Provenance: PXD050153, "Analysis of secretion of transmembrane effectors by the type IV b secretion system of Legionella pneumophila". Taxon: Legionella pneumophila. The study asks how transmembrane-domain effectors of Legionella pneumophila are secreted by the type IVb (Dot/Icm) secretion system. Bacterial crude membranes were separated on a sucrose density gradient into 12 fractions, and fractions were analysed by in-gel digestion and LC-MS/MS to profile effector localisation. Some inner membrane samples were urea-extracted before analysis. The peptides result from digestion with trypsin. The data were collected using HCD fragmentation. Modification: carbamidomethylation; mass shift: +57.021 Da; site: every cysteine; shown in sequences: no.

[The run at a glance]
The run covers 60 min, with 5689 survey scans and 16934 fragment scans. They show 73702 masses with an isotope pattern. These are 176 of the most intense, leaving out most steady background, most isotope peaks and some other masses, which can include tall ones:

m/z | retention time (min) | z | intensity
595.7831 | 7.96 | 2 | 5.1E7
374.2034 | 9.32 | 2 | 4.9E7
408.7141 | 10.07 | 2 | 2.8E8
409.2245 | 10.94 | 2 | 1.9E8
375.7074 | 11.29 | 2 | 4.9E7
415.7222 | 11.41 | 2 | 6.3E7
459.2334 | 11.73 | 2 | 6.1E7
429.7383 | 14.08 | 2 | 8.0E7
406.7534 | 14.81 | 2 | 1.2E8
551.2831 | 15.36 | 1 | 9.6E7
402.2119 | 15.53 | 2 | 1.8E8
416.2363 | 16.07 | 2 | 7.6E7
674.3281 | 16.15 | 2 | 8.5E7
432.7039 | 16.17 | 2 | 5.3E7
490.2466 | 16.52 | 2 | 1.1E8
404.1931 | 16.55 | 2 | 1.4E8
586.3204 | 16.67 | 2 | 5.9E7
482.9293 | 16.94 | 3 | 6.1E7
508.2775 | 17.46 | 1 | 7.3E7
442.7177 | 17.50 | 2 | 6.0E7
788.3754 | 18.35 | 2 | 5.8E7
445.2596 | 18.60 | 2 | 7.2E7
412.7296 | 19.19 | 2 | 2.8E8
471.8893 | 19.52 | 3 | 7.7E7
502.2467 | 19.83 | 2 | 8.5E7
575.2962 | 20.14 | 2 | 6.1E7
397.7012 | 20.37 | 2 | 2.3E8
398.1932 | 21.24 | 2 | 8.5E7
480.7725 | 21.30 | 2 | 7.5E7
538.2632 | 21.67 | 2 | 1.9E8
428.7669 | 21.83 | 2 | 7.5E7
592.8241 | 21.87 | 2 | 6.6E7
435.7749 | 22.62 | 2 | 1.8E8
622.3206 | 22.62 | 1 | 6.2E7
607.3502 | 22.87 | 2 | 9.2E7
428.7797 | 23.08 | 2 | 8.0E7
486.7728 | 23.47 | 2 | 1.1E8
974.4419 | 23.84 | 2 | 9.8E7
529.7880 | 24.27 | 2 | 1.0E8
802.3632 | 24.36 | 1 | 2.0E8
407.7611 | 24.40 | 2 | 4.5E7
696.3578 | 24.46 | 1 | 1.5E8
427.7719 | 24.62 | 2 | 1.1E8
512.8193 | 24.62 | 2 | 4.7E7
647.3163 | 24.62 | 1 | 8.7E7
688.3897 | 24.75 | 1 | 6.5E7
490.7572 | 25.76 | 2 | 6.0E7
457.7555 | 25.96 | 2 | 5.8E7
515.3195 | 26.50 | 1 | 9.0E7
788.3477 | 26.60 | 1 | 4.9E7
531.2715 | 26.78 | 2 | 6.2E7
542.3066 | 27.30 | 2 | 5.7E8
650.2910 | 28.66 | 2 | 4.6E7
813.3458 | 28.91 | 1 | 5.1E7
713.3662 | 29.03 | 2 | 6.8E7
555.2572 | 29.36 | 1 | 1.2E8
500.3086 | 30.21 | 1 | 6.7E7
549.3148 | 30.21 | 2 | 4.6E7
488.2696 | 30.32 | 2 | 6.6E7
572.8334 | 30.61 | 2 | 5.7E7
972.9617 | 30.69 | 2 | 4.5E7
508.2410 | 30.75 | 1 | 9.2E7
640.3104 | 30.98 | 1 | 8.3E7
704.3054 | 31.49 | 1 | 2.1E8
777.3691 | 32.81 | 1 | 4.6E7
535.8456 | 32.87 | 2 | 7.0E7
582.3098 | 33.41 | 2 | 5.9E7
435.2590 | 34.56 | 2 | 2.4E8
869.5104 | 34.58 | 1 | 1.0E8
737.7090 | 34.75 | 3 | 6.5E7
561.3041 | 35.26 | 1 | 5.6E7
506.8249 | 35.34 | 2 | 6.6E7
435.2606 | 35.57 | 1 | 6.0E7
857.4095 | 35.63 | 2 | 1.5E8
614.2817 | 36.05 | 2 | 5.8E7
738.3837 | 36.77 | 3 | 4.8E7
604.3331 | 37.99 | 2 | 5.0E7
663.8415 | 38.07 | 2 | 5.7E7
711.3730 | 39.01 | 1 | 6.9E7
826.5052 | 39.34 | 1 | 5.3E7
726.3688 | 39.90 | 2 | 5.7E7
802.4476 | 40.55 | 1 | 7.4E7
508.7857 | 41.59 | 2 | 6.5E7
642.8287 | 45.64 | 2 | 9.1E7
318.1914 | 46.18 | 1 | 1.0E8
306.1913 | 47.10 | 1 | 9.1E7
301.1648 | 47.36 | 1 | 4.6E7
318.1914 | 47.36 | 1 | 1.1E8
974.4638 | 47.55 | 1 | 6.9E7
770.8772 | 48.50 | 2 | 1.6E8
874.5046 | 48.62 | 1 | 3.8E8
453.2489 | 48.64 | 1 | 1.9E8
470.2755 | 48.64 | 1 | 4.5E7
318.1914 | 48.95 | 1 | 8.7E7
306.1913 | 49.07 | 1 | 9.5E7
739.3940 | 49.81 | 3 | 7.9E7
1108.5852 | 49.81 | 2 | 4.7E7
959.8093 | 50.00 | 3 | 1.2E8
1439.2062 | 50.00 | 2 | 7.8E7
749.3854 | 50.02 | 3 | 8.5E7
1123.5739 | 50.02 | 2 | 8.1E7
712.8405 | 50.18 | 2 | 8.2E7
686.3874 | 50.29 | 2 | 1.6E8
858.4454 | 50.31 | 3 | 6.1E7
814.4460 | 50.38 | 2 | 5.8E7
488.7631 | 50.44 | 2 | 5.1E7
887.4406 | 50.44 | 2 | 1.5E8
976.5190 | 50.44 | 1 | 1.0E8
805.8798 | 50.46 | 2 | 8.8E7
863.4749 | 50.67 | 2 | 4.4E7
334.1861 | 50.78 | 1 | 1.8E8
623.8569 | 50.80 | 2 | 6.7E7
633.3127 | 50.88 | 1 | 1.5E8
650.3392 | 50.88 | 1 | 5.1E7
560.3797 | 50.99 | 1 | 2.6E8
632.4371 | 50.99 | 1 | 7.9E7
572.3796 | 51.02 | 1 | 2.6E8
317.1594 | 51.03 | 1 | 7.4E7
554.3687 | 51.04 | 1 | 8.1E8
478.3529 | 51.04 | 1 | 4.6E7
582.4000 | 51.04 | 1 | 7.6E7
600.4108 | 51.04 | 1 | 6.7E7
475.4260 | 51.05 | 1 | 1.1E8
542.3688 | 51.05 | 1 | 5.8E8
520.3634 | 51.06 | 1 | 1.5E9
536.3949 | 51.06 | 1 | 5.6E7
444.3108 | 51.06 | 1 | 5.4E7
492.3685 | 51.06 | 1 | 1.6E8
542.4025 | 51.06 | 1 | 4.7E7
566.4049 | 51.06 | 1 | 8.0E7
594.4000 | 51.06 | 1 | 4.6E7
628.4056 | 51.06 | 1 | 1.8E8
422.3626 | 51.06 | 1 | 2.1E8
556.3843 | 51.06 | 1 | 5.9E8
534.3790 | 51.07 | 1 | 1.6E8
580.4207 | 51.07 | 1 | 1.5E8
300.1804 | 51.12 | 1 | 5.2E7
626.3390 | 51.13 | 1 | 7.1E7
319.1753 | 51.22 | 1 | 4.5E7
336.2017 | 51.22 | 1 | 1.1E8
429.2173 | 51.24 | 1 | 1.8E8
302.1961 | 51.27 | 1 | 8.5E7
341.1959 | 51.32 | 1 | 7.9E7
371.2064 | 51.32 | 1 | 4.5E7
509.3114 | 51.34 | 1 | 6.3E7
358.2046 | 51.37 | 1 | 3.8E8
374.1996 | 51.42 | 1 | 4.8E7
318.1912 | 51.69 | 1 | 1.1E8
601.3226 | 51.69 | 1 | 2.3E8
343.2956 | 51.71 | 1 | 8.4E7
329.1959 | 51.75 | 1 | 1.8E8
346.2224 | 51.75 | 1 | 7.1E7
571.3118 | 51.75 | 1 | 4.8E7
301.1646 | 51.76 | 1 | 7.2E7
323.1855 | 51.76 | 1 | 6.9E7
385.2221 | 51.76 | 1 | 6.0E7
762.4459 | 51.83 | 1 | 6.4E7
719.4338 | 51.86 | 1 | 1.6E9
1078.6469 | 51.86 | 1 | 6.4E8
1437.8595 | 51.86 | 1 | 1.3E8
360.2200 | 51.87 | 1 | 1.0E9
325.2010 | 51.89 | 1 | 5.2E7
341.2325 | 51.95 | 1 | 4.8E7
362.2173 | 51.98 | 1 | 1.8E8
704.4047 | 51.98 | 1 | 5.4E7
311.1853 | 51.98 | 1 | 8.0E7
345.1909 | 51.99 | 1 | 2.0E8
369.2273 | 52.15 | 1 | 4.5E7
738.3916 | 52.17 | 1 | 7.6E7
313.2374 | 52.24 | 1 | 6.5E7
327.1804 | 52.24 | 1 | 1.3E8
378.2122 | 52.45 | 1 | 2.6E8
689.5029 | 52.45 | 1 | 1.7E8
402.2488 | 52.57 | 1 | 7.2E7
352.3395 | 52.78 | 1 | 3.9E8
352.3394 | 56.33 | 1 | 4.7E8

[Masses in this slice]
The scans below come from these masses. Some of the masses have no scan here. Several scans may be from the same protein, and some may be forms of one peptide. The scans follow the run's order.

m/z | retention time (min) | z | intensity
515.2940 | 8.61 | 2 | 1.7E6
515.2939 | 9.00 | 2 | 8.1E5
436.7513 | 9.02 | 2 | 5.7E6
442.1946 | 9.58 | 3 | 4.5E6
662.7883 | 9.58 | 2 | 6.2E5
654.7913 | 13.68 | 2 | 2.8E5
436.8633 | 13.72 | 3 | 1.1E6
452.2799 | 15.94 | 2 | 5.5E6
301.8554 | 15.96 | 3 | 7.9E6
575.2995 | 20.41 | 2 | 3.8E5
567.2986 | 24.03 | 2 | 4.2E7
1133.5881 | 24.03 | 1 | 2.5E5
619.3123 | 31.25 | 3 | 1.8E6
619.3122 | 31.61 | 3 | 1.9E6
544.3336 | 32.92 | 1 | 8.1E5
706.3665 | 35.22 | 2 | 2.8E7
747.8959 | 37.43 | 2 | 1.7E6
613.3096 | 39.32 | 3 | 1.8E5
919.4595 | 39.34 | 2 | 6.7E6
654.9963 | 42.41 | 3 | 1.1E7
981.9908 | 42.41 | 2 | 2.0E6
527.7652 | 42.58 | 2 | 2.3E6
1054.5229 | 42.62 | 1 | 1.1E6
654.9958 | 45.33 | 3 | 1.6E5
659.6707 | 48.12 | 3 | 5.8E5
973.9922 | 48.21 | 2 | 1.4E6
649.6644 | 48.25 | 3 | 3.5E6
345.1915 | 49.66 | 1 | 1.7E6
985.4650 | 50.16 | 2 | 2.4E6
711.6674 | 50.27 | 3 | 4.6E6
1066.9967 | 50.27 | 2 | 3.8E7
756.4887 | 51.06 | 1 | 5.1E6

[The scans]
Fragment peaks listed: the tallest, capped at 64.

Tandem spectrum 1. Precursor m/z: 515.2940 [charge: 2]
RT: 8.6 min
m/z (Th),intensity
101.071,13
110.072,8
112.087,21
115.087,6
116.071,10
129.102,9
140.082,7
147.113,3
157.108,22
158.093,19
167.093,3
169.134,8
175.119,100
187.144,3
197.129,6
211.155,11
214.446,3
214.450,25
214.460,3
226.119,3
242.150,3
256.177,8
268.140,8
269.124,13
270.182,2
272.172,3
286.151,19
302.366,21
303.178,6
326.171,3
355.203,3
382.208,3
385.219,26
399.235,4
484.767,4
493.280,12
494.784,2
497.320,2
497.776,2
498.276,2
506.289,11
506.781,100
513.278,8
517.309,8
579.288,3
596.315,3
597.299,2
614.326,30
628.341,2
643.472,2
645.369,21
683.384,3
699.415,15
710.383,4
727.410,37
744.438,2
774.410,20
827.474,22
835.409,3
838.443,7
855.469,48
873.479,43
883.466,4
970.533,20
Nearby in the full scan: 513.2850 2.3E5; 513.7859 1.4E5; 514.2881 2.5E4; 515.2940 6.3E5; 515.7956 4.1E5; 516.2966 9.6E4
Proposed sequence: RVQ[+0.9840]QTLQR
P(correct): 99%
Also possible: n/a
From: ATP synthase subunit beta (atpD, Q5ZRA1)
Ion assignments:
101.071 Q immonium
112.087 R-NH3 immonium
157.108 y1-H2O
158.093 y1-NH3
175.119 y1
242.150 int. LQ
256.177 b2
286.151 y2-NH3
303.178 y2
355.203 b6-H2O 2+
385.219 b3
399.235 y3-NH3
506.289 precursor-H2O 2+
506.781 precursor-NH3 2+
513.278 b4
517.309 y4
596.315 b5-H2O
597.299 b5-NH3
614.326 b5
628.341 y5-NH3
645.369 y5
699.415 a6
710.383 b6-NH3
727.410 b6
774.410 y6
827.474 a7
838.443 b7-NH3
855.469 b7
873.479 y7

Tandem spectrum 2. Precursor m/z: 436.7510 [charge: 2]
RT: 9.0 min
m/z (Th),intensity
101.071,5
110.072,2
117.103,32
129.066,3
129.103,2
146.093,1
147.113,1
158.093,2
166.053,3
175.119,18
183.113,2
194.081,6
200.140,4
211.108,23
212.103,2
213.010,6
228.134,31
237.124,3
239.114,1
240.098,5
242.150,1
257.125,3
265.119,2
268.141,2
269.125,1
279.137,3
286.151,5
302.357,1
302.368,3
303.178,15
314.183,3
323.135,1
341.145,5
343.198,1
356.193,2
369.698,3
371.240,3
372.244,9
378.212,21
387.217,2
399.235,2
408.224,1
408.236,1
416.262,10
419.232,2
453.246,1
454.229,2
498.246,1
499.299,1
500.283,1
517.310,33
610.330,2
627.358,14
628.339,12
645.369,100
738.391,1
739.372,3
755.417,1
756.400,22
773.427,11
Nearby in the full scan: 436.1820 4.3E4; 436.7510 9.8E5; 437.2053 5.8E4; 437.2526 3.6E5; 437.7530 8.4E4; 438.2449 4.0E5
Compared with scan 1, the neutral mass is about 157.09 Da lighter. Shared peaks include that scan's y1, y2, y4 and y5. Shifted by that mass: scan 1's b3 to 228.134 (b2 here), b4 to 356.193 (b3 here).
Proposed sequence: VQQTLQR
P(correct): 99%
Also possible: n/a
From: ATP synthase subunit beta (atpD, Q5ZRA1)
Ion assignments:
101.071 Q immonium
158.093 y1-NH3
175.119 y1
200.140 a2
211.108 b2-NH3
228.134 b2
242.150 int. LQ
257.125 int. QQ
286.151 y2-NH3
303.178 y2
314.183 y5-H2O 2+
343.198 int. QTL
356.193 b3
378.212 y6-H2O 2+
387.217 y6 2+
399.235 y3-NH3
416.262 y3
499.299 y4-H2O
500.283 y4-NH3
517.310 y4
627.358 y5-H2O
628.339 y5-NH3
645.369 y5
755.417 y6-H2O
756.400 y6-NH3
773.427 y6

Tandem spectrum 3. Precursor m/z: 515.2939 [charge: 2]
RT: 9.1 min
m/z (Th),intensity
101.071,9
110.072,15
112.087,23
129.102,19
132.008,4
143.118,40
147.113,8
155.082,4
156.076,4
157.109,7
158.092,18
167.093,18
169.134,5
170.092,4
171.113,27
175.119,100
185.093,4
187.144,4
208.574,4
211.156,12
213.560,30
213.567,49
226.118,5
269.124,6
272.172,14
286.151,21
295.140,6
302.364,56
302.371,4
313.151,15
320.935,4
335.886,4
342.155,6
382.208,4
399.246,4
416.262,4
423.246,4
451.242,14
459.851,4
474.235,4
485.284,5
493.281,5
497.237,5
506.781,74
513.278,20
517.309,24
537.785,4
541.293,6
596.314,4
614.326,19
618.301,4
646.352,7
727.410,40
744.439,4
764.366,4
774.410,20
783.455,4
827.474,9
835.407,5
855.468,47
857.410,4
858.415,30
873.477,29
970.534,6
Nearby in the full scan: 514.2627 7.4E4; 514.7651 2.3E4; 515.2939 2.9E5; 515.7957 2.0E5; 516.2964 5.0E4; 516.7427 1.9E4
Same precursor as scan 1. A modification may sit on another residue here, which would move the fragments between the two sites. The peaks in common include that scan's b4, b5, b6, b7, y1, y4, y6 and y7.
Proposed sequence: RVQQ[+0.9840]TLQR
P(correct): 98%
Also possible: n/a
From: ATP synthase subunit beta (atpD, Q5ZRA1)
Ion assignments:
101.071 Q immonium
112.087 R-NH3 immonium
157.109 y1-H2O
158.092 y1-NH3
175.119 y1
286.151 y2-NH3
416.262 y3
485.284 a4
506.781 precursor-NH3 2+
513.278 b4
517.309 y4
596.314 b5-H2O
614.326 b5
646.352 y5
727.410 b6
774.410 y6
827.474 a7
855.468 b7
873.477 y7

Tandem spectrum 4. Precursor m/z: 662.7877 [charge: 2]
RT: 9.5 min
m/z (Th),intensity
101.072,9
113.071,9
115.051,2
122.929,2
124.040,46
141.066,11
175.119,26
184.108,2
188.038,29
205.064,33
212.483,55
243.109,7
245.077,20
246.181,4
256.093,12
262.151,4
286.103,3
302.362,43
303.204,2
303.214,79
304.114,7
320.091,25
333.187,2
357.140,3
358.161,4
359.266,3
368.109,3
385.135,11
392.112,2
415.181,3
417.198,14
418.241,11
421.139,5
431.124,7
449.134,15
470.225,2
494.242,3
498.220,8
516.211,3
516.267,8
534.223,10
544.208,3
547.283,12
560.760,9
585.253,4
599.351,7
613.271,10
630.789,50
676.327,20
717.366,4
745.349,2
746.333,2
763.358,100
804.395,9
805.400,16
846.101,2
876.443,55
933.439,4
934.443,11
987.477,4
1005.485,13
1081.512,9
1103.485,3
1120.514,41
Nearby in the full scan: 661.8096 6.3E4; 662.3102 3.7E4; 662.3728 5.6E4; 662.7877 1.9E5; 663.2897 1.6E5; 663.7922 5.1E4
Proposed sequence: GM[+15.9949]DELSEEDKR
P(correct): 99%
Also possible: n/a
From: ATP synthase subunit beta (atpD, Q5ZRA1)
Ion assignments:
141.066 b2-CH4SO
175.119 y1
205.064 b2
245.077 int. DE
256.093 b3-CH4SO
303.214 y2
320.091 b3
358.161 int. DEL
385.135 b4-CH4SO
392.112 int. M[+15.9949]DE
418.241 y3
421.139 a4
431.124 b4-H2O
449.134 b4
494.242 y8-H2O 2+
498.220 b5-CH4SO
544.208 b5-H2O
547.283 y4
560.760 y9 2+
585.253 b6-CH4SO
630.789 precursor-CH4SO 2+
676.327 y5
745.349 y6-H2O
746.333 y6-NH3
763.358 y6
876.443 y7
987.477 y8-H2O
1005.485 y8
1103.485 y9-NH3
1120.514 y9

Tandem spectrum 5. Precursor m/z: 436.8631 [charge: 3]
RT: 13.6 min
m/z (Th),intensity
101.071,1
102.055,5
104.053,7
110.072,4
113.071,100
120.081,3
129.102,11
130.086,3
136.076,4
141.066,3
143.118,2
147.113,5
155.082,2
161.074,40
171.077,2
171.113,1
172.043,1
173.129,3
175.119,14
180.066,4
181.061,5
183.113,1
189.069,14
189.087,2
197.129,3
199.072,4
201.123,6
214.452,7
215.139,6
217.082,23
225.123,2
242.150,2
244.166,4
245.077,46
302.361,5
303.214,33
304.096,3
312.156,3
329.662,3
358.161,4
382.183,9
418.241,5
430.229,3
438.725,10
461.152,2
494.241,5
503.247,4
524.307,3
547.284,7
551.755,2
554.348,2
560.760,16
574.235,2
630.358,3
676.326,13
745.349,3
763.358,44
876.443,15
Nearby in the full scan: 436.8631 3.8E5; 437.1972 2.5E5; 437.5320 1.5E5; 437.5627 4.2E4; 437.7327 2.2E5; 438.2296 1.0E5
Against scan 4, this peptide measures about 15.99 Da lighter. The peaks in common include that scan's y1, y2, y3, y4, y5, y6, y7 and y9 2+. Shifted by that mass: that scan's b2 to 189.069, b3 to 304.096.
Proposed sequence: GMDELSEEDKR
P(correct): 99%
Also possible: n/a
From: ATP synthase subunit beta (atpD, Q5ZRA1)
Ion assignments:
102.055 E immonium
104.053 M immonium
161.074 a2
173.129 int. LS-CO
175.119 y1
183.113 int. LS-H2O
189.069 b2
189.087 int. SE-CO
199.072 int. SE-H2O
201.123 int. LS
217.082 int. SE
245.077 int. DE
303.214 y2
304.096 b3
329.662 y5-H2O 2+
358.161 int. DEL
382.183 y6 2+
418.241 y3
438.725 y7 2+
461.152 int. SEED
494.241 y8-H2O 2+
503.247 y8 2+
547.284 y4
551.755 y9-H2O 2+
560.760 y9 2+
676.326 y5
745.349 y6-H2O
763.358 y6
876.443 y7

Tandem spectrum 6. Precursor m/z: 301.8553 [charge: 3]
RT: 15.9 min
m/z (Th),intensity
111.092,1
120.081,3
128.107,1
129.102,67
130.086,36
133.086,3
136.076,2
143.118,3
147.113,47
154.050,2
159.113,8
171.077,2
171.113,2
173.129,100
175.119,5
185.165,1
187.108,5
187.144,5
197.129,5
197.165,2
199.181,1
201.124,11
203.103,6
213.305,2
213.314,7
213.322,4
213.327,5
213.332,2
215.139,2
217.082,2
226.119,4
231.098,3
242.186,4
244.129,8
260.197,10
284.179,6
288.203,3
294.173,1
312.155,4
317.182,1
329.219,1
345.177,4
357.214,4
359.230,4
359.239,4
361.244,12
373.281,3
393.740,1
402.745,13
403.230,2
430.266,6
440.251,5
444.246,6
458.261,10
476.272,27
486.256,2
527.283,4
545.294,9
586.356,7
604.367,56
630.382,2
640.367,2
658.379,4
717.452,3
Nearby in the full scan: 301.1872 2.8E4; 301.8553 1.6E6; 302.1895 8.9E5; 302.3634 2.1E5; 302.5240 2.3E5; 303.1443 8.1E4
Proposed sequence: VSLKDTIK
P(correct): 99%
Also possible: n/a
From: ATP synthase subunit beta (atpD, Q5ZRA1)
Ion assignments:
129.102 y1-H2O
130.086 y1-NH3
147.113 y1
159.113 a2
173.129 int. SL-CO
187.108 b2
187.144 int. TI-CO
197.129 int. TI-H2O
201.124 int. SL
215.139 int. TI
217.082 int. DT
242.186 y2-H2O
244.129 int. KD
260.197 y2
294.173 y5-NH3 2+
329.219 int. SLK
345.177 int. KDT
357.214 int. LKD
359.230 y6 2+
361.244 y3
393.740 y7-H2O 2+
402.745 y7 2+
444.246 int. SLKD
458.261 y4-H2O
476.272 y4
586.356 y5-H2O
604.367 y5
717.452 y6

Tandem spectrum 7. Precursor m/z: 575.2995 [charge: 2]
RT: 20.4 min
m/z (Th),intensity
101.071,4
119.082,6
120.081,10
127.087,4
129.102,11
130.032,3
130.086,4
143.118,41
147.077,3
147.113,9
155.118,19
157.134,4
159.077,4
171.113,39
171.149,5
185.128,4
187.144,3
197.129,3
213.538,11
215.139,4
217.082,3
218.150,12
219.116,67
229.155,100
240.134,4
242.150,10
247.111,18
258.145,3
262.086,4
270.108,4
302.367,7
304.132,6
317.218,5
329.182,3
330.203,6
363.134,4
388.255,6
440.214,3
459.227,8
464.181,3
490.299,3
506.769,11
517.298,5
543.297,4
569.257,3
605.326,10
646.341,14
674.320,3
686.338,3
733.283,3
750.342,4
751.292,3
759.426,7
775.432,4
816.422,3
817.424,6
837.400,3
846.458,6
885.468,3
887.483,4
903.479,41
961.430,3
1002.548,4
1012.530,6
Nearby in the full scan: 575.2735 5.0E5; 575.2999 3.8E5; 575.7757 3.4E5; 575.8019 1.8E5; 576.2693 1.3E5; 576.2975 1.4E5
Proposed sequence: M[+15.9949]VGSIEEAVAK
P(correct): 90%
Also possible: n/a
From: ATP synthase subunit beta (atpD, Q5ZRA1)
Ion assignments:
129.102 y1-H2O
130.086 y1-NH3
147.113 y1
218.150 y2
219.116 a2
240.134 b3-CH4SO
242.150 int. AVA
247.111 b2
258.145 int. GSI
304.132 b3
317.218 y3
388.255 y4
517.298 y5
543.297 precursor-CH4SO 2+
646.341 y6
759.426 y7
846.458 y8
885.468 y9-H2O
903.479 y9
1002.548 y10

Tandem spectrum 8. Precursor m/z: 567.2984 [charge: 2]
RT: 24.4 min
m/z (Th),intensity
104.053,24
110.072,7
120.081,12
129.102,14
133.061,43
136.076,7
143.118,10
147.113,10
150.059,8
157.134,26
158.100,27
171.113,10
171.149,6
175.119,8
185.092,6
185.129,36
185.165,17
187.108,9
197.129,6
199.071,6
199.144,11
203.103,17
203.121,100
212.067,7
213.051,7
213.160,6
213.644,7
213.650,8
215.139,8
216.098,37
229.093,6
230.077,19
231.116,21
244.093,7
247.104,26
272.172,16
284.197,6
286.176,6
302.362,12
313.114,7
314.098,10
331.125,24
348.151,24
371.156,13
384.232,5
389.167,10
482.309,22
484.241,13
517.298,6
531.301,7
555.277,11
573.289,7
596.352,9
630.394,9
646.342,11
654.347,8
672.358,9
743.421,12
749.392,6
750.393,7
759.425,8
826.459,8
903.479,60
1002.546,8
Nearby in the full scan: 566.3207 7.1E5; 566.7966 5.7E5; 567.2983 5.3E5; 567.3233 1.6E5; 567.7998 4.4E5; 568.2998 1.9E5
Relative to scan 7, the neutral mass is about 16.00 Da lighter. The peaks in common include that scan's y1, y5, y6, y7, y9 and y10. Moved by the same mass: scan 7's b2 to 231.116.
Proposed sequence: MVGSIEEAVAK
P(correct): 99%
Also possible: n/a
From: ATP synthase subunit beta (atpD, Q5ZRA1)
Ion assignments:
104.053 M immonium
129.102 y1-H2O
147.113 y1
203.121 a2
231.116 b2
517.298 y5
646.342 y6
759.425 y7
903.479 y9
1002.546 y10

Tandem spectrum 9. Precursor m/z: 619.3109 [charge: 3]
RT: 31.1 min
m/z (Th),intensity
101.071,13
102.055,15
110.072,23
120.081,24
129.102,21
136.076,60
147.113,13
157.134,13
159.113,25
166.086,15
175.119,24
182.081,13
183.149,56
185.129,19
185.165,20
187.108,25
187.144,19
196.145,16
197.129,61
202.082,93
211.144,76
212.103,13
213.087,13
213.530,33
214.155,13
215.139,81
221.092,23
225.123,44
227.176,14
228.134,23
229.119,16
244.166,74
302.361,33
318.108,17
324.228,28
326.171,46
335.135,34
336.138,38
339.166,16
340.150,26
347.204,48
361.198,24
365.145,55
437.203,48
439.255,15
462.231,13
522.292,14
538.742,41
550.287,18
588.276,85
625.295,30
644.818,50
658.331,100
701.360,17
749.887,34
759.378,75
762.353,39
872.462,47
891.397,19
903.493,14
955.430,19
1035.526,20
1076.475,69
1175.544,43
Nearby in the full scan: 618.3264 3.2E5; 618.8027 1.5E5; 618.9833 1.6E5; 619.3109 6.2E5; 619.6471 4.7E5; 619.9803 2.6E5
Proposed sequence: Q[+0.9840]LDPLIVGQEHYDTAR
P(correct): 98%
Also possible: n/a
From: ATP synthase subunit beta (atpD, Q5ZRA1)
Ion assignments:
101.071 Q immonium
102.055 a1
110.072 H immonium
136.076 Y immonium
175.119 y1
215.139 a2
225.123 b2-H2O
324.228 int. PLI
326.171 int. LDP
340.150 b3-H2O
347.204 y3
437.203 b4-H2O
439.255 int. LDPL
462.231 y4
538.742 y9 2+
550.287 b5-H2O
588.276 y10 2+
625.295 y5
644.818 y11 2+
701.360 y12 2+
749.887 y13 2+
762.353 y6
891.397 y7
1076.475 y9
1175.544 y10

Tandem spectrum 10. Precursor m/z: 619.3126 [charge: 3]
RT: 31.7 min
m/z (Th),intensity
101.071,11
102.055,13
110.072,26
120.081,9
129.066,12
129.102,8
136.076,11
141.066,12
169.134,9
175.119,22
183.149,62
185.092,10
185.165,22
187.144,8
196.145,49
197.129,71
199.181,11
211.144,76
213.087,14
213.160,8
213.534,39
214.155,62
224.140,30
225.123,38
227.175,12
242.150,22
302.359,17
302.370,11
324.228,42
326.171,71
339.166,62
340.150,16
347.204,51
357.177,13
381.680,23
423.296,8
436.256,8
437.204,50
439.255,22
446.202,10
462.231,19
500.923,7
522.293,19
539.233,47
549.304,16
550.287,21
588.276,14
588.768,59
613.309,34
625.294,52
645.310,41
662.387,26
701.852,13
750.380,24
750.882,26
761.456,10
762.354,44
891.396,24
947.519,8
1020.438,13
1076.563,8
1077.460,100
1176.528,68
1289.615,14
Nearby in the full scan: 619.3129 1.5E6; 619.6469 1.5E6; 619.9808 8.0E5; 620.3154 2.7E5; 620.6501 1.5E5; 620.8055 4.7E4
Same precursor as scan 9. A modification may sit on another residue here, which would move the fragments between the two sites. Recurring here: scan 9's y1, y3, y4, y5, y6 and y7.
Proposed sequence: QLDPLIVGQ[+0.9840]EHYDTAR
P(correct): 99%
Also possible: n/a
From: ATP synthase subunit beta (atpD, Q5ZRA1)
Ion assignments:
101.071 a1
102.055 E immonium
110.072 H immonium
136.076 Y immonium
175.119 y1
183.149 int. PL-CO
185.092 int. DP-CO
185.165 int. IV-CO
199.181 int. LI-CO
211.144 int. PL
213.087 int. DP
213.160 int. IV
214.155 a2
224.140 b2-H2O
225.123 b2-NH3
227.175 int. LI
242.150 b2
324.228 int. PLI
326.171 int. LDP
339.166 b3-H2O
340.150 b3-NH3
347.204 y3
357.177 b3
381.680 y6 2+
423.296 int. PLIV
437.204 b4-NH3
439.255 int. LDPL
446.202 y7 2+
462.231 y4
539.233 y9 2+
549.304 b5-H2O
550.287 b5-NH3
588.768 y10 2+
613.309 precursor-H2O 3+
625.294 y5
645.310 y11 2+
662.387 b6-H2O
701.852 y12 2+
750.380 y13 2+
750.882 y13 2+ 13C
761.456 b7-H2O
762.354 y6
891.396 y7
947.519 b9-H2O
1020.438 y8
1076.563 b10-H2O
1077.460 y9
1176.528 y10
1289.615 y11

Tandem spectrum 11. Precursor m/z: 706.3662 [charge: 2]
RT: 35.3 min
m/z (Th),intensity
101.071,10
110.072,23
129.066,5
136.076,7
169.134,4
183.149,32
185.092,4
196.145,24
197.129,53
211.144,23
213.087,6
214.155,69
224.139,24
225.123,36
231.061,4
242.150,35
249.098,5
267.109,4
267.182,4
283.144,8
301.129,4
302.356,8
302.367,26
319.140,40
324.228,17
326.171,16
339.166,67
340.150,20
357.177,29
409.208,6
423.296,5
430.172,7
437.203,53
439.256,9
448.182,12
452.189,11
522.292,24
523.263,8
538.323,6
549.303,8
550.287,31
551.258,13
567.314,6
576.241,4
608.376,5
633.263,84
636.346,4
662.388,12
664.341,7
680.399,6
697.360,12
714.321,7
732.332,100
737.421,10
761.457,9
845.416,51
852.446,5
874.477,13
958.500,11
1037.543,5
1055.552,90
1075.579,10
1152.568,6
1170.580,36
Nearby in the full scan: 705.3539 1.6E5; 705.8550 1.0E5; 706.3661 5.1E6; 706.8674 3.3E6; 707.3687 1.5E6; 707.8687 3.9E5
Relative to scan 10, the neutral mass is about 444.20 Da lighter. The peaks in common include scan 10's b2 and b3. Shifted by that mass: scan 10's y8 to 576.241 (y4 here), y9 to 633.263 (y5 here), y10 to 732.332 (y6 here), y11 to 845.416 (y7 here).
Proposed sequence: QLDPLIVGQEHY
P(correct): 99%
Also possible: n/a
From: ATP synthase subunit beta (atpD, Q5ZRA1)
Ion assignments:
101.071 a1
110.072 H immonium
136.076 Y immonium
183.149 int. PL-CO
185.092 int. DP-CO
211.144 int. PL
213.087 int. DP
214.155 a2
224.139 b2-H2O
225.123 b2-NH3
242.150 b2
249.098 int. EH-H2O
267.109 int. EH
301.129 y2-H2O
319.140 y2
324.228 int. PLI
326.171 int. LDP
339.166 b3-H2O
340.150 b3-NH3
357.177 b3
423.296 int. PLIV
430.172 y3-H2O
437.203 b4-NH3
439.256 int. LDPL
448.182 y3
452.189 int. GQEH
549.303 b5-H2O
550.287 b5-NH3
567.314 b5
576.241 y4
608.376 int. PLIVGQ
633.263 y5
662.388 b6-H2O
680.399 b6
697.360 precursor-H2O 2+
714.321 y6-H2O
732.332 y6
761.457 b7-H2O
845.416 y7
958.500 y8
1037.543 y9-H2O
1055.552 y9
1075.579 b10-H2O
1152.568 y10-H2O
1170.580 y10

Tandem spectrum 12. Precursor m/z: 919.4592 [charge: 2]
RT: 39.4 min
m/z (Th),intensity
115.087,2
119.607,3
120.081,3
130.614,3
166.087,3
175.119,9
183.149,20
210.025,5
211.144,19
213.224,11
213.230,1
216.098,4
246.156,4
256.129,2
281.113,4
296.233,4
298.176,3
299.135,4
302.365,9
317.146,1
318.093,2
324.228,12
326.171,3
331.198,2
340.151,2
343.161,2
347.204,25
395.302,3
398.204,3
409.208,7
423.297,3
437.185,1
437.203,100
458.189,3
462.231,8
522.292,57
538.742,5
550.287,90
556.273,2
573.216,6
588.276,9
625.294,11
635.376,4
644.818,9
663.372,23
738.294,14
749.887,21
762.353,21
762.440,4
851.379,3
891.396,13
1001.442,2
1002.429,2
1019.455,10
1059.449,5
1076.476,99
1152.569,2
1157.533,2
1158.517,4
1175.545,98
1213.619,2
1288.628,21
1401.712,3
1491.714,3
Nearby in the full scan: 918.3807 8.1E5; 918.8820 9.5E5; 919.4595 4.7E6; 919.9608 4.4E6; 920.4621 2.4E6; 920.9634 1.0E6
Against scan 9, the neutral mass is about 18.01 Da lighter. Recurring here: that scan's y6, y7, y9, y9 2+, y10, y10 2+, y11 2+ and y13 2+.
Proposed sequence: [-17.0265]-QLDPLIVGQEHYDTAR
P(correct): 99%
Also possible: n/a
From: ATP synthase subunit beta (atpD, Q5ZRA1)
Ion assignments:
175.119 y1
183.149 int. PL-CO
211.144 int. PL
246.156 y2
324.228 int. PLI
326.171 int. LDP
340.151 b3
347.204 y3
409.208 a4
423.297 int. PLIV
437.203 b4
462.231 y4
522.292 a5
538.742 y9 2+
550.287 b5
588.276 y10 2+
625.294 y5
635.376 a6
644.818 y11 2+
663.372 b6
749.887 y13 2+
762.353 y6
762.440 b7
891.396 y7
1001.442 y8-H2O
1002.429 y8-NH3
1019.455 y8
1059.449 y9-NH3
1076.476 y9
1157.533 y10-H2O
1158.517 y10-NH3
1175.545 y10
1213.619 b11
1288.628 y11
1401.712 y12
1491.714 b13

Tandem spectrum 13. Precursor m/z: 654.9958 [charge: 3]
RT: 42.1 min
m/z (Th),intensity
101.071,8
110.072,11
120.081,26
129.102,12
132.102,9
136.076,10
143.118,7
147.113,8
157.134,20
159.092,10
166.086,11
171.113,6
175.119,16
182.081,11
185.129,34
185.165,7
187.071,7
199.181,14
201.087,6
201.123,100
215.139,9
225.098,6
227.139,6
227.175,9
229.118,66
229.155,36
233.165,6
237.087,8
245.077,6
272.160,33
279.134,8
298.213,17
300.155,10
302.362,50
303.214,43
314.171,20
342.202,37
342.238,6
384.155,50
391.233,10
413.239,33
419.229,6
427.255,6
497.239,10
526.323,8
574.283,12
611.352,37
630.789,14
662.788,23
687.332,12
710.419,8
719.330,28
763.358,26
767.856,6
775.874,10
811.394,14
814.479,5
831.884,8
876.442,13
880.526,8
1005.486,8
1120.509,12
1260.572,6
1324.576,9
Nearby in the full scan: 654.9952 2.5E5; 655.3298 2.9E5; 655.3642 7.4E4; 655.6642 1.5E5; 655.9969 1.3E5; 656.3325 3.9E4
Relative to scan 4, the neutral mass is about 638.40 Da heavier. The peaks in common include that scan's y1, y2, y6, y7, y8 and y9.
Proposed sequence: DIIAILGM[+15.9949]DELSEEDKR
P(correct): 99%
Also possible: n/a
From: ATP synthase subunit beta (atpD, Q5ZRA1)
Ion assignments:
143.118 int. LG-CO
157.134 int. IA-CO
171.113 int. LG
175.119 y1
185.129 int. IA
199.181 int. II-CO
201.123 a2
227.175 int. II
229.118 b2
245.077 int. DE
298.213 int. IIA
303.214 y2
342.202 b3
413.239 b4
526.323 b5
630.789 y11-CH4SO 2+
662.788 y11 2+
687.332 y12-CH4SO 2+
719.330 y12 2+
763.358 y6
775.874 y13 2+
811.394 y14 2+
876.442 y7
1005.486 y8
1120.509 y9
1260.572 y11-CH4SO
1324.576 y11

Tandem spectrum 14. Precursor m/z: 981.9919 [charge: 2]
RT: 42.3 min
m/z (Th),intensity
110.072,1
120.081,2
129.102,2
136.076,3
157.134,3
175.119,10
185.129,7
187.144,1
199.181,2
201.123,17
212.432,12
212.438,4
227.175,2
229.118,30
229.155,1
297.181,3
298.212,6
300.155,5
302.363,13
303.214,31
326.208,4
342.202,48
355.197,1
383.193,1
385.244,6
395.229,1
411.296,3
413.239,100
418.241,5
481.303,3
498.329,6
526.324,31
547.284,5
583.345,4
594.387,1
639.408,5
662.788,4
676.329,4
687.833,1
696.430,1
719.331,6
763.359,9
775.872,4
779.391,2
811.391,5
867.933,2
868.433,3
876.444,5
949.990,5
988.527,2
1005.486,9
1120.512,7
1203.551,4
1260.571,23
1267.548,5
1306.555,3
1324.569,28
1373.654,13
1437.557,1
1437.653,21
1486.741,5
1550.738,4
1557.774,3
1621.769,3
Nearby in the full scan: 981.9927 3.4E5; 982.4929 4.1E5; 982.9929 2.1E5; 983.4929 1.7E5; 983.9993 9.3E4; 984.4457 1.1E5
The same neutral mass as scan 13, in a different charge state and at about the same time. Shared peaks include scan 13's y7, y8, y9, y11, y11 2+, y12 2+, y13 2+ and y14 2+.
Proposed sequence: DIIAILGM[+15.9949]DELSEEDKR
P(correct): 99%
Also possible: n/a
From: ATP synthase subunit beta (atpD, Q5ZRA1)
Ion assignments:
157.134 int. IA-CO
175.119 y1
185.129 int. IA
199.181 int. II-CO
201.123 a2
227.175 int. II
229.118 b2
298.212 int. IIA
303.214 y2
342.202 b3
385.244 a4
395.229 b4-H2O
411.296 int. IIAI
413.239 b4
418.241 y3
498.329 a5
526.324 b5
547.284 y4
639.408 b6
662.788 y11 2+
676.329 y5
696.430 b7
719.331 y12 2+
763.359 y6
775.872 y13 2+
779.391 y14-CH4SO 2+
811.391 y14 2+
867.933 y15 2+
868.433 y15 2+ 13C
876.444 y7
949.990 precursor-CH4SO 2+
1005.486 y8
1120.512 y9
1203.551 y10-CH4SO
1260.571 y11-CH4SO
1267.548 y10
1306.555 y11-H2O
1324.569 y11
1373.654 y12-CH4SO
1437.653 y12
1486.741 y13-CH4SO
1550.738 y13
1557.774 y14-CH4SO
1621.769 y14

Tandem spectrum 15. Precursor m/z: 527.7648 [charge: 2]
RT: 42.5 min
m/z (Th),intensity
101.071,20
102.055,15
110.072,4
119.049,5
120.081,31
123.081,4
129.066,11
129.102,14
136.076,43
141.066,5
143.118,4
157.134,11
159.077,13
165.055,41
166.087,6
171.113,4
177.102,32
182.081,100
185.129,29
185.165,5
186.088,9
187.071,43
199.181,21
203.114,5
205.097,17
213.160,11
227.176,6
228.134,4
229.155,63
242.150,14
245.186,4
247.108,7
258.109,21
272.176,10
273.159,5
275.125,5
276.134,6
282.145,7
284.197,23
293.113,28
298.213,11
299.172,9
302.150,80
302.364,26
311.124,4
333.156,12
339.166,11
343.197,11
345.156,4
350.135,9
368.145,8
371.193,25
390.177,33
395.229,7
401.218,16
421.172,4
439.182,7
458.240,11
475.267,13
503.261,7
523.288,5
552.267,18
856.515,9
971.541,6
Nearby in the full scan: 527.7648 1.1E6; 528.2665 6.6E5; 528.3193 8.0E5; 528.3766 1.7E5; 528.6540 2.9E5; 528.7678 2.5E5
Proposed sequence: GFQGILAGEY
P(correct): 99%
Also possible: n/a
From: ATP synthase subunit beta (atpD, Q5ZRA1)
Ion assignments:
101.071 Q immonium
102.055 E immonium
120.081 F immonium
136.076 Y immonium
177.102 a2
182.081 y1
205.097 b2
242.150 int. LAG
258.109 int. AGE
284.197 int. GIL
293.113 y2-H2O
298.213 int. ILA
299.172 int. QGI
311.124 y2
333.156 b3
350.135 y3-H2O
368.145 y3
371.193 int. LAGE
390.177 b4
421.172 y4-H2O
439.182 y4
475.267 a5
503.261 b5
552.267 y5

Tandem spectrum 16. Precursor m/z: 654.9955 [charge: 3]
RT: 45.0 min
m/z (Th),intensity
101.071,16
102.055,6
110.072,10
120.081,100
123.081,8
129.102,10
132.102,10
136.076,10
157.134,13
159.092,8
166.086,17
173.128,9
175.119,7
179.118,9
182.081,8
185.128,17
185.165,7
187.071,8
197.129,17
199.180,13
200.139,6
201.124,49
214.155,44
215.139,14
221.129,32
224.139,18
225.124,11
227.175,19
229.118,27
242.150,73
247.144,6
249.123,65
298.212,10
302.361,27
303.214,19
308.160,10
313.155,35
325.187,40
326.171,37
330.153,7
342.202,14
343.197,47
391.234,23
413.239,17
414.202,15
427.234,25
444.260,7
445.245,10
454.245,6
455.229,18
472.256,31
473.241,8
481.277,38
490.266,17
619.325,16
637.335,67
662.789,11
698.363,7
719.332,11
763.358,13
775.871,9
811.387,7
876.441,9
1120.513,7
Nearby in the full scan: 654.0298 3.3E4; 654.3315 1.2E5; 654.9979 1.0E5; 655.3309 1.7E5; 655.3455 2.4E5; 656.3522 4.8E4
The same precursor as scan 13, but 3 min later. Recurring here: that scan's y2, y6, y7, y9, y11 2+, y12 2+, y13 2+ and y14 2+.
Proposed sequence: DIIAILGM[+15.9949]DELSEEDKR
P(correct): 99%
Also possible: n/a
From: ATP synthase subunit beta (atpD, Q5ZRA1)
Ion assignments:
102.055 E immonium
175.119 y1
201.124 a2
229.118 b2
303.214 y2
330.153 y5-NH3 2+
342.202 b3
413.239 b4
662.789 y11 2+
719.332 y12 2+
763.358 y6
775.871 y13 2+
811.387 y14 2+
876.441 y7
1120.513 y9

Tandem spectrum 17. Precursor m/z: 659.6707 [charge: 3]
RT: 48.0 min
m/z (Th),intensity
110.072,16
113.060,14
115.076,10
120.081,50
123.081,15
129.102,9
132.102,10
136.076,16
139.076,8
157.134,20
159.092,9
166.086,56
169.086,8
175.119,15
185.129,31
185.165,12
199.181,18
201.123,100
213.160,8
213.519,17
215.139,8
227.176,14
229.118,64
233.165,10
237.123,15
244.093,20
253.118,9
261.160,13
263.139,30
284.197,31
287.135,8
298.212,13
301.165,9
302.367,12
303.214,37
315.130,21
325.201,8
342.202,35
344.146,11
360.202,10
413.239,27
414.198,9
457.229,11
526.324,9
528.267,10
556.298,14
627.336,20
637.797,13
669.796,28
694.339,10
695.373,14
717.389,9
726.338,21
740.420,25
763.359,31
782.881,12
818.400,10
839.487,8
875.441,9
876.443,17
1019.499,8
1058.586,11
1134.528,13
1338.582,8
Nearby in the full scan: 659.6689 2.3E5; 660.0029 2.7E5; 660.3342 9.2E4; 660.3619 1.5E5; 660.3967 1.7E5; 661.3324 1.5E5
Relative to scan 14, this peptide measures about 14.02 Da heavier. Shared peaks include scan 14's b2, b3, b4, b5, y1, y2, y6 and y7. Shifted by that mass, divided by the ion's charge: scan 14's y8 to 1019.499, y9 to 1134.528, y11 to 1338.582, y11 2+ to 669.796, y12 2+ to 726.338.
Proposed sequence: DIIAILGM[+15.9949]DE[+14.0157]LSEEDKR
P(correct): 90%
Also possible: n/a
From: ATP synthase subunit beta (atpD, Q5ZRA1)
Ion assignments:
175.119 y1
201.123 a2
229.118 b2
284.197 int. ILG
298.212 int. IIA
303.214 y2
342.202 b3
413.239 b4
526.324 b5
637.797 y11-CH4SO 2+
669.796 y11 2+
694.339 y12-CH4SO 2+
726.338 y12 2+
763.359 y6
782.881 y13 2+
818.400 y14 2+
876.443 y7
1019.499 y8
1134.528 y9
1338.582 y11

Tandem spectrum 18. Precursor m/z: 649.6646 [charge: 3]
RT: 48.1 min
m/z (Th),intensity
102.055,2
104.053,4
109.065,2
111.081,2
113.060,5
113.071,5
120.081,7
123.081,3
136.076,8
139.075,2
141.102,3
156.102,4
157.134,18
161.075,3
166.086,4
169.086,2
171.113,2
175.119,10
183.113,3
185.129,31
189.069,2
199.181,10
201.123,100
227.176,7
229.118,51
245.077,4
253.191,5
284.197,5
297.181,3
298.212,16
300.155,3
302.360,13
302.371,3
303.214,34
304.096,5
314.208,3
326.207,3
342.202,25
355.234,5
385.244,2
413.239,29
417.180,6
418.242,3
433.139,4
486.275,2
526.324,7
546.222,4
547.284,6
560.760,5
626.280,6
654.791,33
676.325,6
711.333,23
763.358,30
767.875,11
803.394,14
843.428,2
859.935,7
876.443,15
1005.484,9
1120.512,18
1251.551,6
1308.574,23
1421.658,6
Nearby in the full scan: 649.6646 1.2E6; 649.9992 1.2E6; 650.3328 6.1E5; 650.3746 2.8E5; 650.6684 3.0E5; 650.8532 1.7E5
Relative to scan 16, this peptide measures about 15.99 Da lighter. Recurring here: that scan's b2, b3, b4, y1, y2, y6, y7 and y9. Shifted by that mass, divided by the ion's charge: scan 16's y11 2+ to 654.791, y12 2+ to 711.333, y13 2+ to 767.875, y14 2+ to 803.394.
Proposed sequence: DIIAILGMDELSEEDKR
P(correct): 99%
Also possible: n/a
From: ATP synthase subunit beta (atpD, Q5ZRA1)
Ion assignments:
102.055 E immonium
104.053 M immonium
157.134 int. IA-CO
161.075 int. GM-CO
171.113 int. LG
175.119 y1
185.129 int. IA
189.069 int. GM
199.181 int. II-CO
201.123 a2
227.176 int. II
229.118 b2
245.077 int. DE
284.197 int. ILG
298.212 int. IIA
303.214 y2
304.096 int. GMD
314.208 a3
342.202 b3
355.234 int. AILG
385.244 a4
413.239 b4
417.180 int. LGMD
418.242 y3
433.139 int. GMDE
526.324 b5
547.284 y4
560.760 y9 2+
626.280 y10 2+
654.791 y11 2+
676.325 y5
711.333 y12 2+
763.358 y6
767.875 y13 2+
803.394 y14 2+
859.935 y15 2+
876.443 y7
1005.484 y8
1120.512 y9
1251.551 y10
1308.574 y11
1421.658 y12

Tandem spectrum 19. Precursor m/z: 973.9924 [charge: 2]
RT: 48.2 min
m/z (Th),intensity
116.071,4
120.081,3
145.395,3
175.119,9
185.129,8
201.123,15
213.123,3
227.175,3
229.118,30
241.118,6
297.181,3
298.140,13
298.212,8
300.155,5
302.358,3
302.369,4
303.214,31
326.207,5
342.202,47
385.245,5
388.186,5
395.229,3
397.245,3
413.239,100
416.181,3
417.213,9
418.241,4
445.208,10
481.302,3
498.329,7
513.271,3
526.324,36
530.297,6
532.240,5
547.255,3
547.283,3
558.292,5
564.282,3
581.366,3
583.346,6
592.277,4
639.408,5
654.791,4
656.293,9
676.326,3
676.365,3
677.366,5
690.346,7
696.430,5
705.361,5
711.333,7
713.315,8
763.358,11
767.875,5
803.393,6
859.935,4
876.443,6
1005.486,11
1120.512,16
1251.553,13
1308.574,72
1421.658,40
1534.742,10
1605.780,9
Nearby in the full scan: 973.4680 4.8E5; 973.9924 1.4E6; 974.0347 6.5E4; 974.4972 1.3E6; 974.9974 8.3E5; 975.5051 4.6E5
The same neutral mass as scan 18, at another charge and at about the same time. Recurring here: scan 18's y10, y11, y11 2+, y12, y12 2+, y13 2+, y14 2+ and y15 2+.
Proposed sequence: DIIAILGMDELSEEDKR
P(correct): 99%
Also possible: n/a
From: ATP synthase subunit beta (atpD, Q5ZRA1)
Ion assignments:
175.119 y1
185.129 int. IA
201.123 a2
227.175 int. II
229.118 b2
298.212 int. IIA
303.214 y2
342.202 b3
385.245 a4
395.229 b4-H2O
413.239 b4
418.241 y3
498.329 a5
526.324 b5
547.283 y4
639.408 b6
654.791 y11 2+
676.326 y5
696.430 b7
711.333 y12 2+
763.358 y6
767.875 y13 2+
803.393 y14 2+
859.935 y15 2+
876.443 y7
1005.486 y8
1120.512 y9
1251.553 y10
1308.574 y11
1421.658 y12
1534.742 y13
1605.780 y14

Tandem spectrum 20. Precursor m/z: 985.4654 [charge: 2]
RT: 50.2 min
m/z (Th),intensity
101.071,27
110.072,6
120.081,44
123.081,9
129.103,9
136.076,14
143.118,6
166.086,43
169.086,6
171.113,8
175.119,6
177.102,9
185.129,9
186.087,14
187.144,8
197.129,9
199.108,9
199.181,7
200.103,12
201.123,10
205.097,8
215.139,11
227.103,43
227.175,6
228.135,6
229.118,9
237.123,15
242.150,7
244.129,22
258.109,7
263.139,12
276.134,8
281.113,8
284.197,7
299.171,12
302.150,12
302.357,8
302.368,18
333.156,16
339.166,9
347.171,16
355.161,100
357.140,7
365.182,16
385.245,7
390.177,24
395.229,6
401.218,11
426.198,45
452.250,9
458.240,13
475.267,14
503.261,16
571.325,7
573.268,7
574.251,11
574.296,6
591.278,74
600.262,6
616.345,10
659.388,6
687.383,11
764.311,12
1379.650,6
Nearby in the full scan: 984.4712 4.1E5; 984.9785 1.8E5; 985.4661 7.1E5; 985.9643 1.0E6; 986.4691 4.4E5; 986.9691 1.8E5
Against scan 15, this peptide measures about 915.40 Da heavier. The peaks in common include scan 15's b2, b3, b4 and b5.
Proposed sequence: GFQGILAGEYDDLPEQAF
P(correct): 99%
Also possible: n/a
From: ATP synthase subunit beta (atpD, Q5ZRA1)
Ion assignments:
101.071 Q immonium
120.081 F immonium
136.076 Y immonium
166.086 y1
177.102 a2
205.097 b2
237.123 y2
242.150 int. LAG
258.109 int. AGE
284.197 int. GIL
299.171 int. QGI
333.156 b3
347.171 y3-H2O
355.161 int. PEQ
365.182 y3
390.177 b4
426.198 int. PEQA
475.267 a5
503.261 b5
573.268 y5-H2O
574.251 y5-NH3
591.278 y5
616.345 b6
659.388 a7
687.383 b7
1379.650 b13

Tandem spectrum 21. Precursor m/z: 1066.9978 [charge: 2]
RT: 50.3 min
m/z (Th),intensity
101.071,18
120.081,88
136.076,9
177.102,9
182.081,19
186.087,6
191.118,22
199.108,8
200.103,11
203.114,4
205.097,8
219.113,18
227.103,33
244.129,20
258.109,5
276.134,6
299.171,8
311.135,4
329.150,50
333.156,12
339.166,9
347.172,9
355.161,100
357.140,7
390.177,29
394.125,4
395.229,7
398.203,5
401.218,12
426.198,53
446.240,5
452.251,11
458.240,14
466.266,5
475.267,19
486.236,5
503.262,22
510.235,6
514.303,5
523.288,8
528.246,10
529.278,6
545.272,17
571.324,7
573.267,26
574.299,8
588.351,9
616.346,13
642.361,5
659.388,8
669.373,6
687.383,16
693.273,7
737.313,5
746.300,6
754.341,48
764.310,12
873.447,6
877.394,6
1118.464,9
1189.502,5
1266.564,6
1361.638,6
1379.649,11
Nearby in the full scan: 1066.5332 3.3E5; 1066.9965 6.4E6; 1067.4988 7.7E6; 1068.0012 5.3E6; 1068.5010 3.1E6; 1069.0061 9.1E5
Relative to scan 20, the neutral mass is about 163.06 Da heavier. The peaks in common include that scan's b2, b3, b4, b5, b6, b7 and b13. Moved by the same mass: scan 20's y1 to 329.150 (y2 here), y3 to 528.246 (y4 here), y5 to 754.341 (y6 here).
Proposed sequence: GFQGILAGEYDDLPEQAFY
P(correct): 99%
Also possible: n/a
From: ATP synthase subunit beta (atpD, Q5ZRA1)
Ion assignments:
101.071 Q immonium
120.081 F immonium
136.076 Y immonium
177.102 a2
182.081 y1
205.097 b2
258.109 int. AGE
299.171 int. QGI
329.150 y2
333.156 b3
347.172 int. QAF
355.161 int. PEQ
390.177 b4
394.125 int. YDD
426.198 int. PEQA
446.240 int. FQGI
475.267 a5
486.236 b5-NH3
503.262 b5
510.235 y4-H2O
528.246 y4
573.267 int. PEQAF
588.351 a6
616.346 b6
659.388 a7
669.373 b7-H2O
687.383 b7
737.313 y6-NH3
754.341 y6
873.447 b9
1266.564 b12
1361.638 b13-H2O
1379.649 b13

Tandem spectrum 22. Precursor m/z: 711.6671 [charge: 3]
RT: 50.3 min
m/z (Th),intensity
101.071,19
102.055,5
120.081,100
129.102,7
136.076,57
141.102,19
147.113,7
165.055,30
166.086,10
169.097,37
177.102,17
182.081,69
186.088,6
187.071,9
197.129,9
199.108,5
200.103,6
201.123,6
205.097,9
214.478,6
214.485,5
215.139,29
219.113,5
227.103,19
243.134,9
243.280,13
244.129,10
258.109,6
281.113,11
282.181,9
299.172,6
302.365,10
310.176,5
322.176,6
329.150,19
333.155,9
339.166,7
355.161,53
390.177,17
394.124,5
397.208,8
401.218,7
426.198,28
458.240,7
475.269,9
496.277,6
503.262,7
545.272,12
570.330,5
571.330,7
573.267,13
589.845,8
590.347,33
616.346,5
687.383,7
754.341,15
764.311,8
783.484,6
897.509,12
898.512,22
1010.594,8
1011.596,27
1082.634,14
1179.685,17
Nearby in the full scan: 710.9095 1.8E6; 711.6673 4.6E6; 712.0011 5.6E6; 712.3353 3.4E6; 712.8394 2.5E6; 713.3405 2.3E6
Same neutral mass as scan 21, in a different charge state and at about the same time. The peaks in common include scan 21's b3, b4, b5, b6, b7, y1, y2 and y6.
Proposed sequence: GFQGILAGEYDDLPEQAFY
P(correct): 99%
Also possible: n/a
From: ATP synthase subunit beta (atpD, Q5ZRA1)
Ion assignments:
101.071 Q immonium
102.055 E immonium
120.081 F immonium
136.076 Y immonium
177.102 a2
182.081 y1
205.097 b2
258.109 int. AGE
299.172 int. QGI
329.150 y2
333.155 b3
355.161 int. PEQ
390.177 b4
394.124 int. YDD
426.198 int. PEQA
475.269 a5
503.262 b5
573.267 int. PEQAF
616.346 b6
687.383 b7
754.341 y6

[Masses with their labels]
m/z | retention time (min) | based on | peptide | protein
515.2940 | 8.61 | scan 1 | RVQ[+0.9840]QTLQR | atpD
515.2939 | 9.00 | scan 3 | RVQQ[+0.9840]TLQR | atpD
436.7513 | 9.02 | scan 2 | VQQTLQR | atpD
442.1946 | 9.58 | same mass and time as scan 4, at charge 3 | GM[+15.9949]DELSEEDKR | atpD
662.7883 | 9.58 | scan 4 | GM[+15.9949]DELSEEDKR | atpD
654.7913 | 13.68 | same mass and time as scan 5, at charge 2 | GMDELSEEDKR | atpD
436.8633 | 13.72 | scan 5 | GMDELSEEDKR | atpD
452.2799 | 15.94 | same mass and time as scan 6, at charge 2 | VSLKDTIK | atpD
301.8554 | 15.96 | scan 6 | VSLKDTIK | atpD
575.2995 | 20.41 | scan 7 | M[+15.9949]VGSIEEAVAK | atpD
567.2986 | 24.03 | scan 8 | MVGSIEEAVAK | atpD
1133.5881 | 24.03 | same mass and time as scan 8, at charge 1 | MVGSIEEAVAK | atpD
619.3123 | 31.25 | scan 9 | Q[+0.9840]LDPLIVGQEHYDTAR | atpD
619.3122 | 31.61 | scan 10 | QLDPLIVGQ[+0.9840]EHYDTAR | atpD
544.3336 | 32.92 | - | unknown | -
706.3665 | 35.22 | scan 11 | QLDPLIVGQEHY | atpD
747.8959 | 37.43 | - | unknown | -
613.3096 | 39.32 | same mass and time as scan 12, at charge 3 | [-17.0265]-QLDPLIVGQEHYDTAR | atpD
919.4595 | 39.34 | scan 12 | [-17.0265]-QLDPLIVGQEHYDTAR | atpD
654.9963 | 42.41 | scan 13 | DIIAILGM[+15.9949]DELSEEDKR | atpD
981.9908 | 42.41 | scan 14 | DIIAILGM[+15.9949]DELSEEDKR | atpD
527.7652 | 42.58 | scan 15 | GFQGILAGEY | atpD
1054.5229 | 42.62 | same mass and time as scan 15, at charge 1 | GFQGILAGEY | atpD
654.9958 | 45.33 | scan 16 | DIIAILGM[+15.9949]DELSEEDKR | atpD
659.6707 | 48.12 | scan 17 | DIIAILGM[+15.9949]DE[+14.0157]LSEEDKR | atpD
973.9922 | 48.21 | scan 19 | DIIAILGMDELSEEDKR | atpD
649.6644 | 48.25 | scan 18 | DIIAILGMDELSEEDKR | atpD
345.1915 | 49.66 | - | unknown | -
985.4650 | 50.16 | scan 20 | GFQGILAGEYDDLPEQAF | atpD
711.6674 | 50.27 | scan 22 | GFQGILAGEYDDLPEQAFY | atpD
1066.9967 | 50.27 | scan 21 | GFQGILAGEYDDLPEQAFY | atpD
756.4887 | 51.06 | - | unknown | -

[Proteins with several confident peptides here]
- Scans 1, 2, 3, 4, 5, 6, 7, 8, 9, 10, 11, 12, 13, 14, 15, 16, 17, 18, 19, 20, 21 and 22: 11 peptides of ATP synthase subunit beta (atpD, Q5ZRA1). These scans cover residues 342-365, 371-387 and 417-454 of its 458 residues.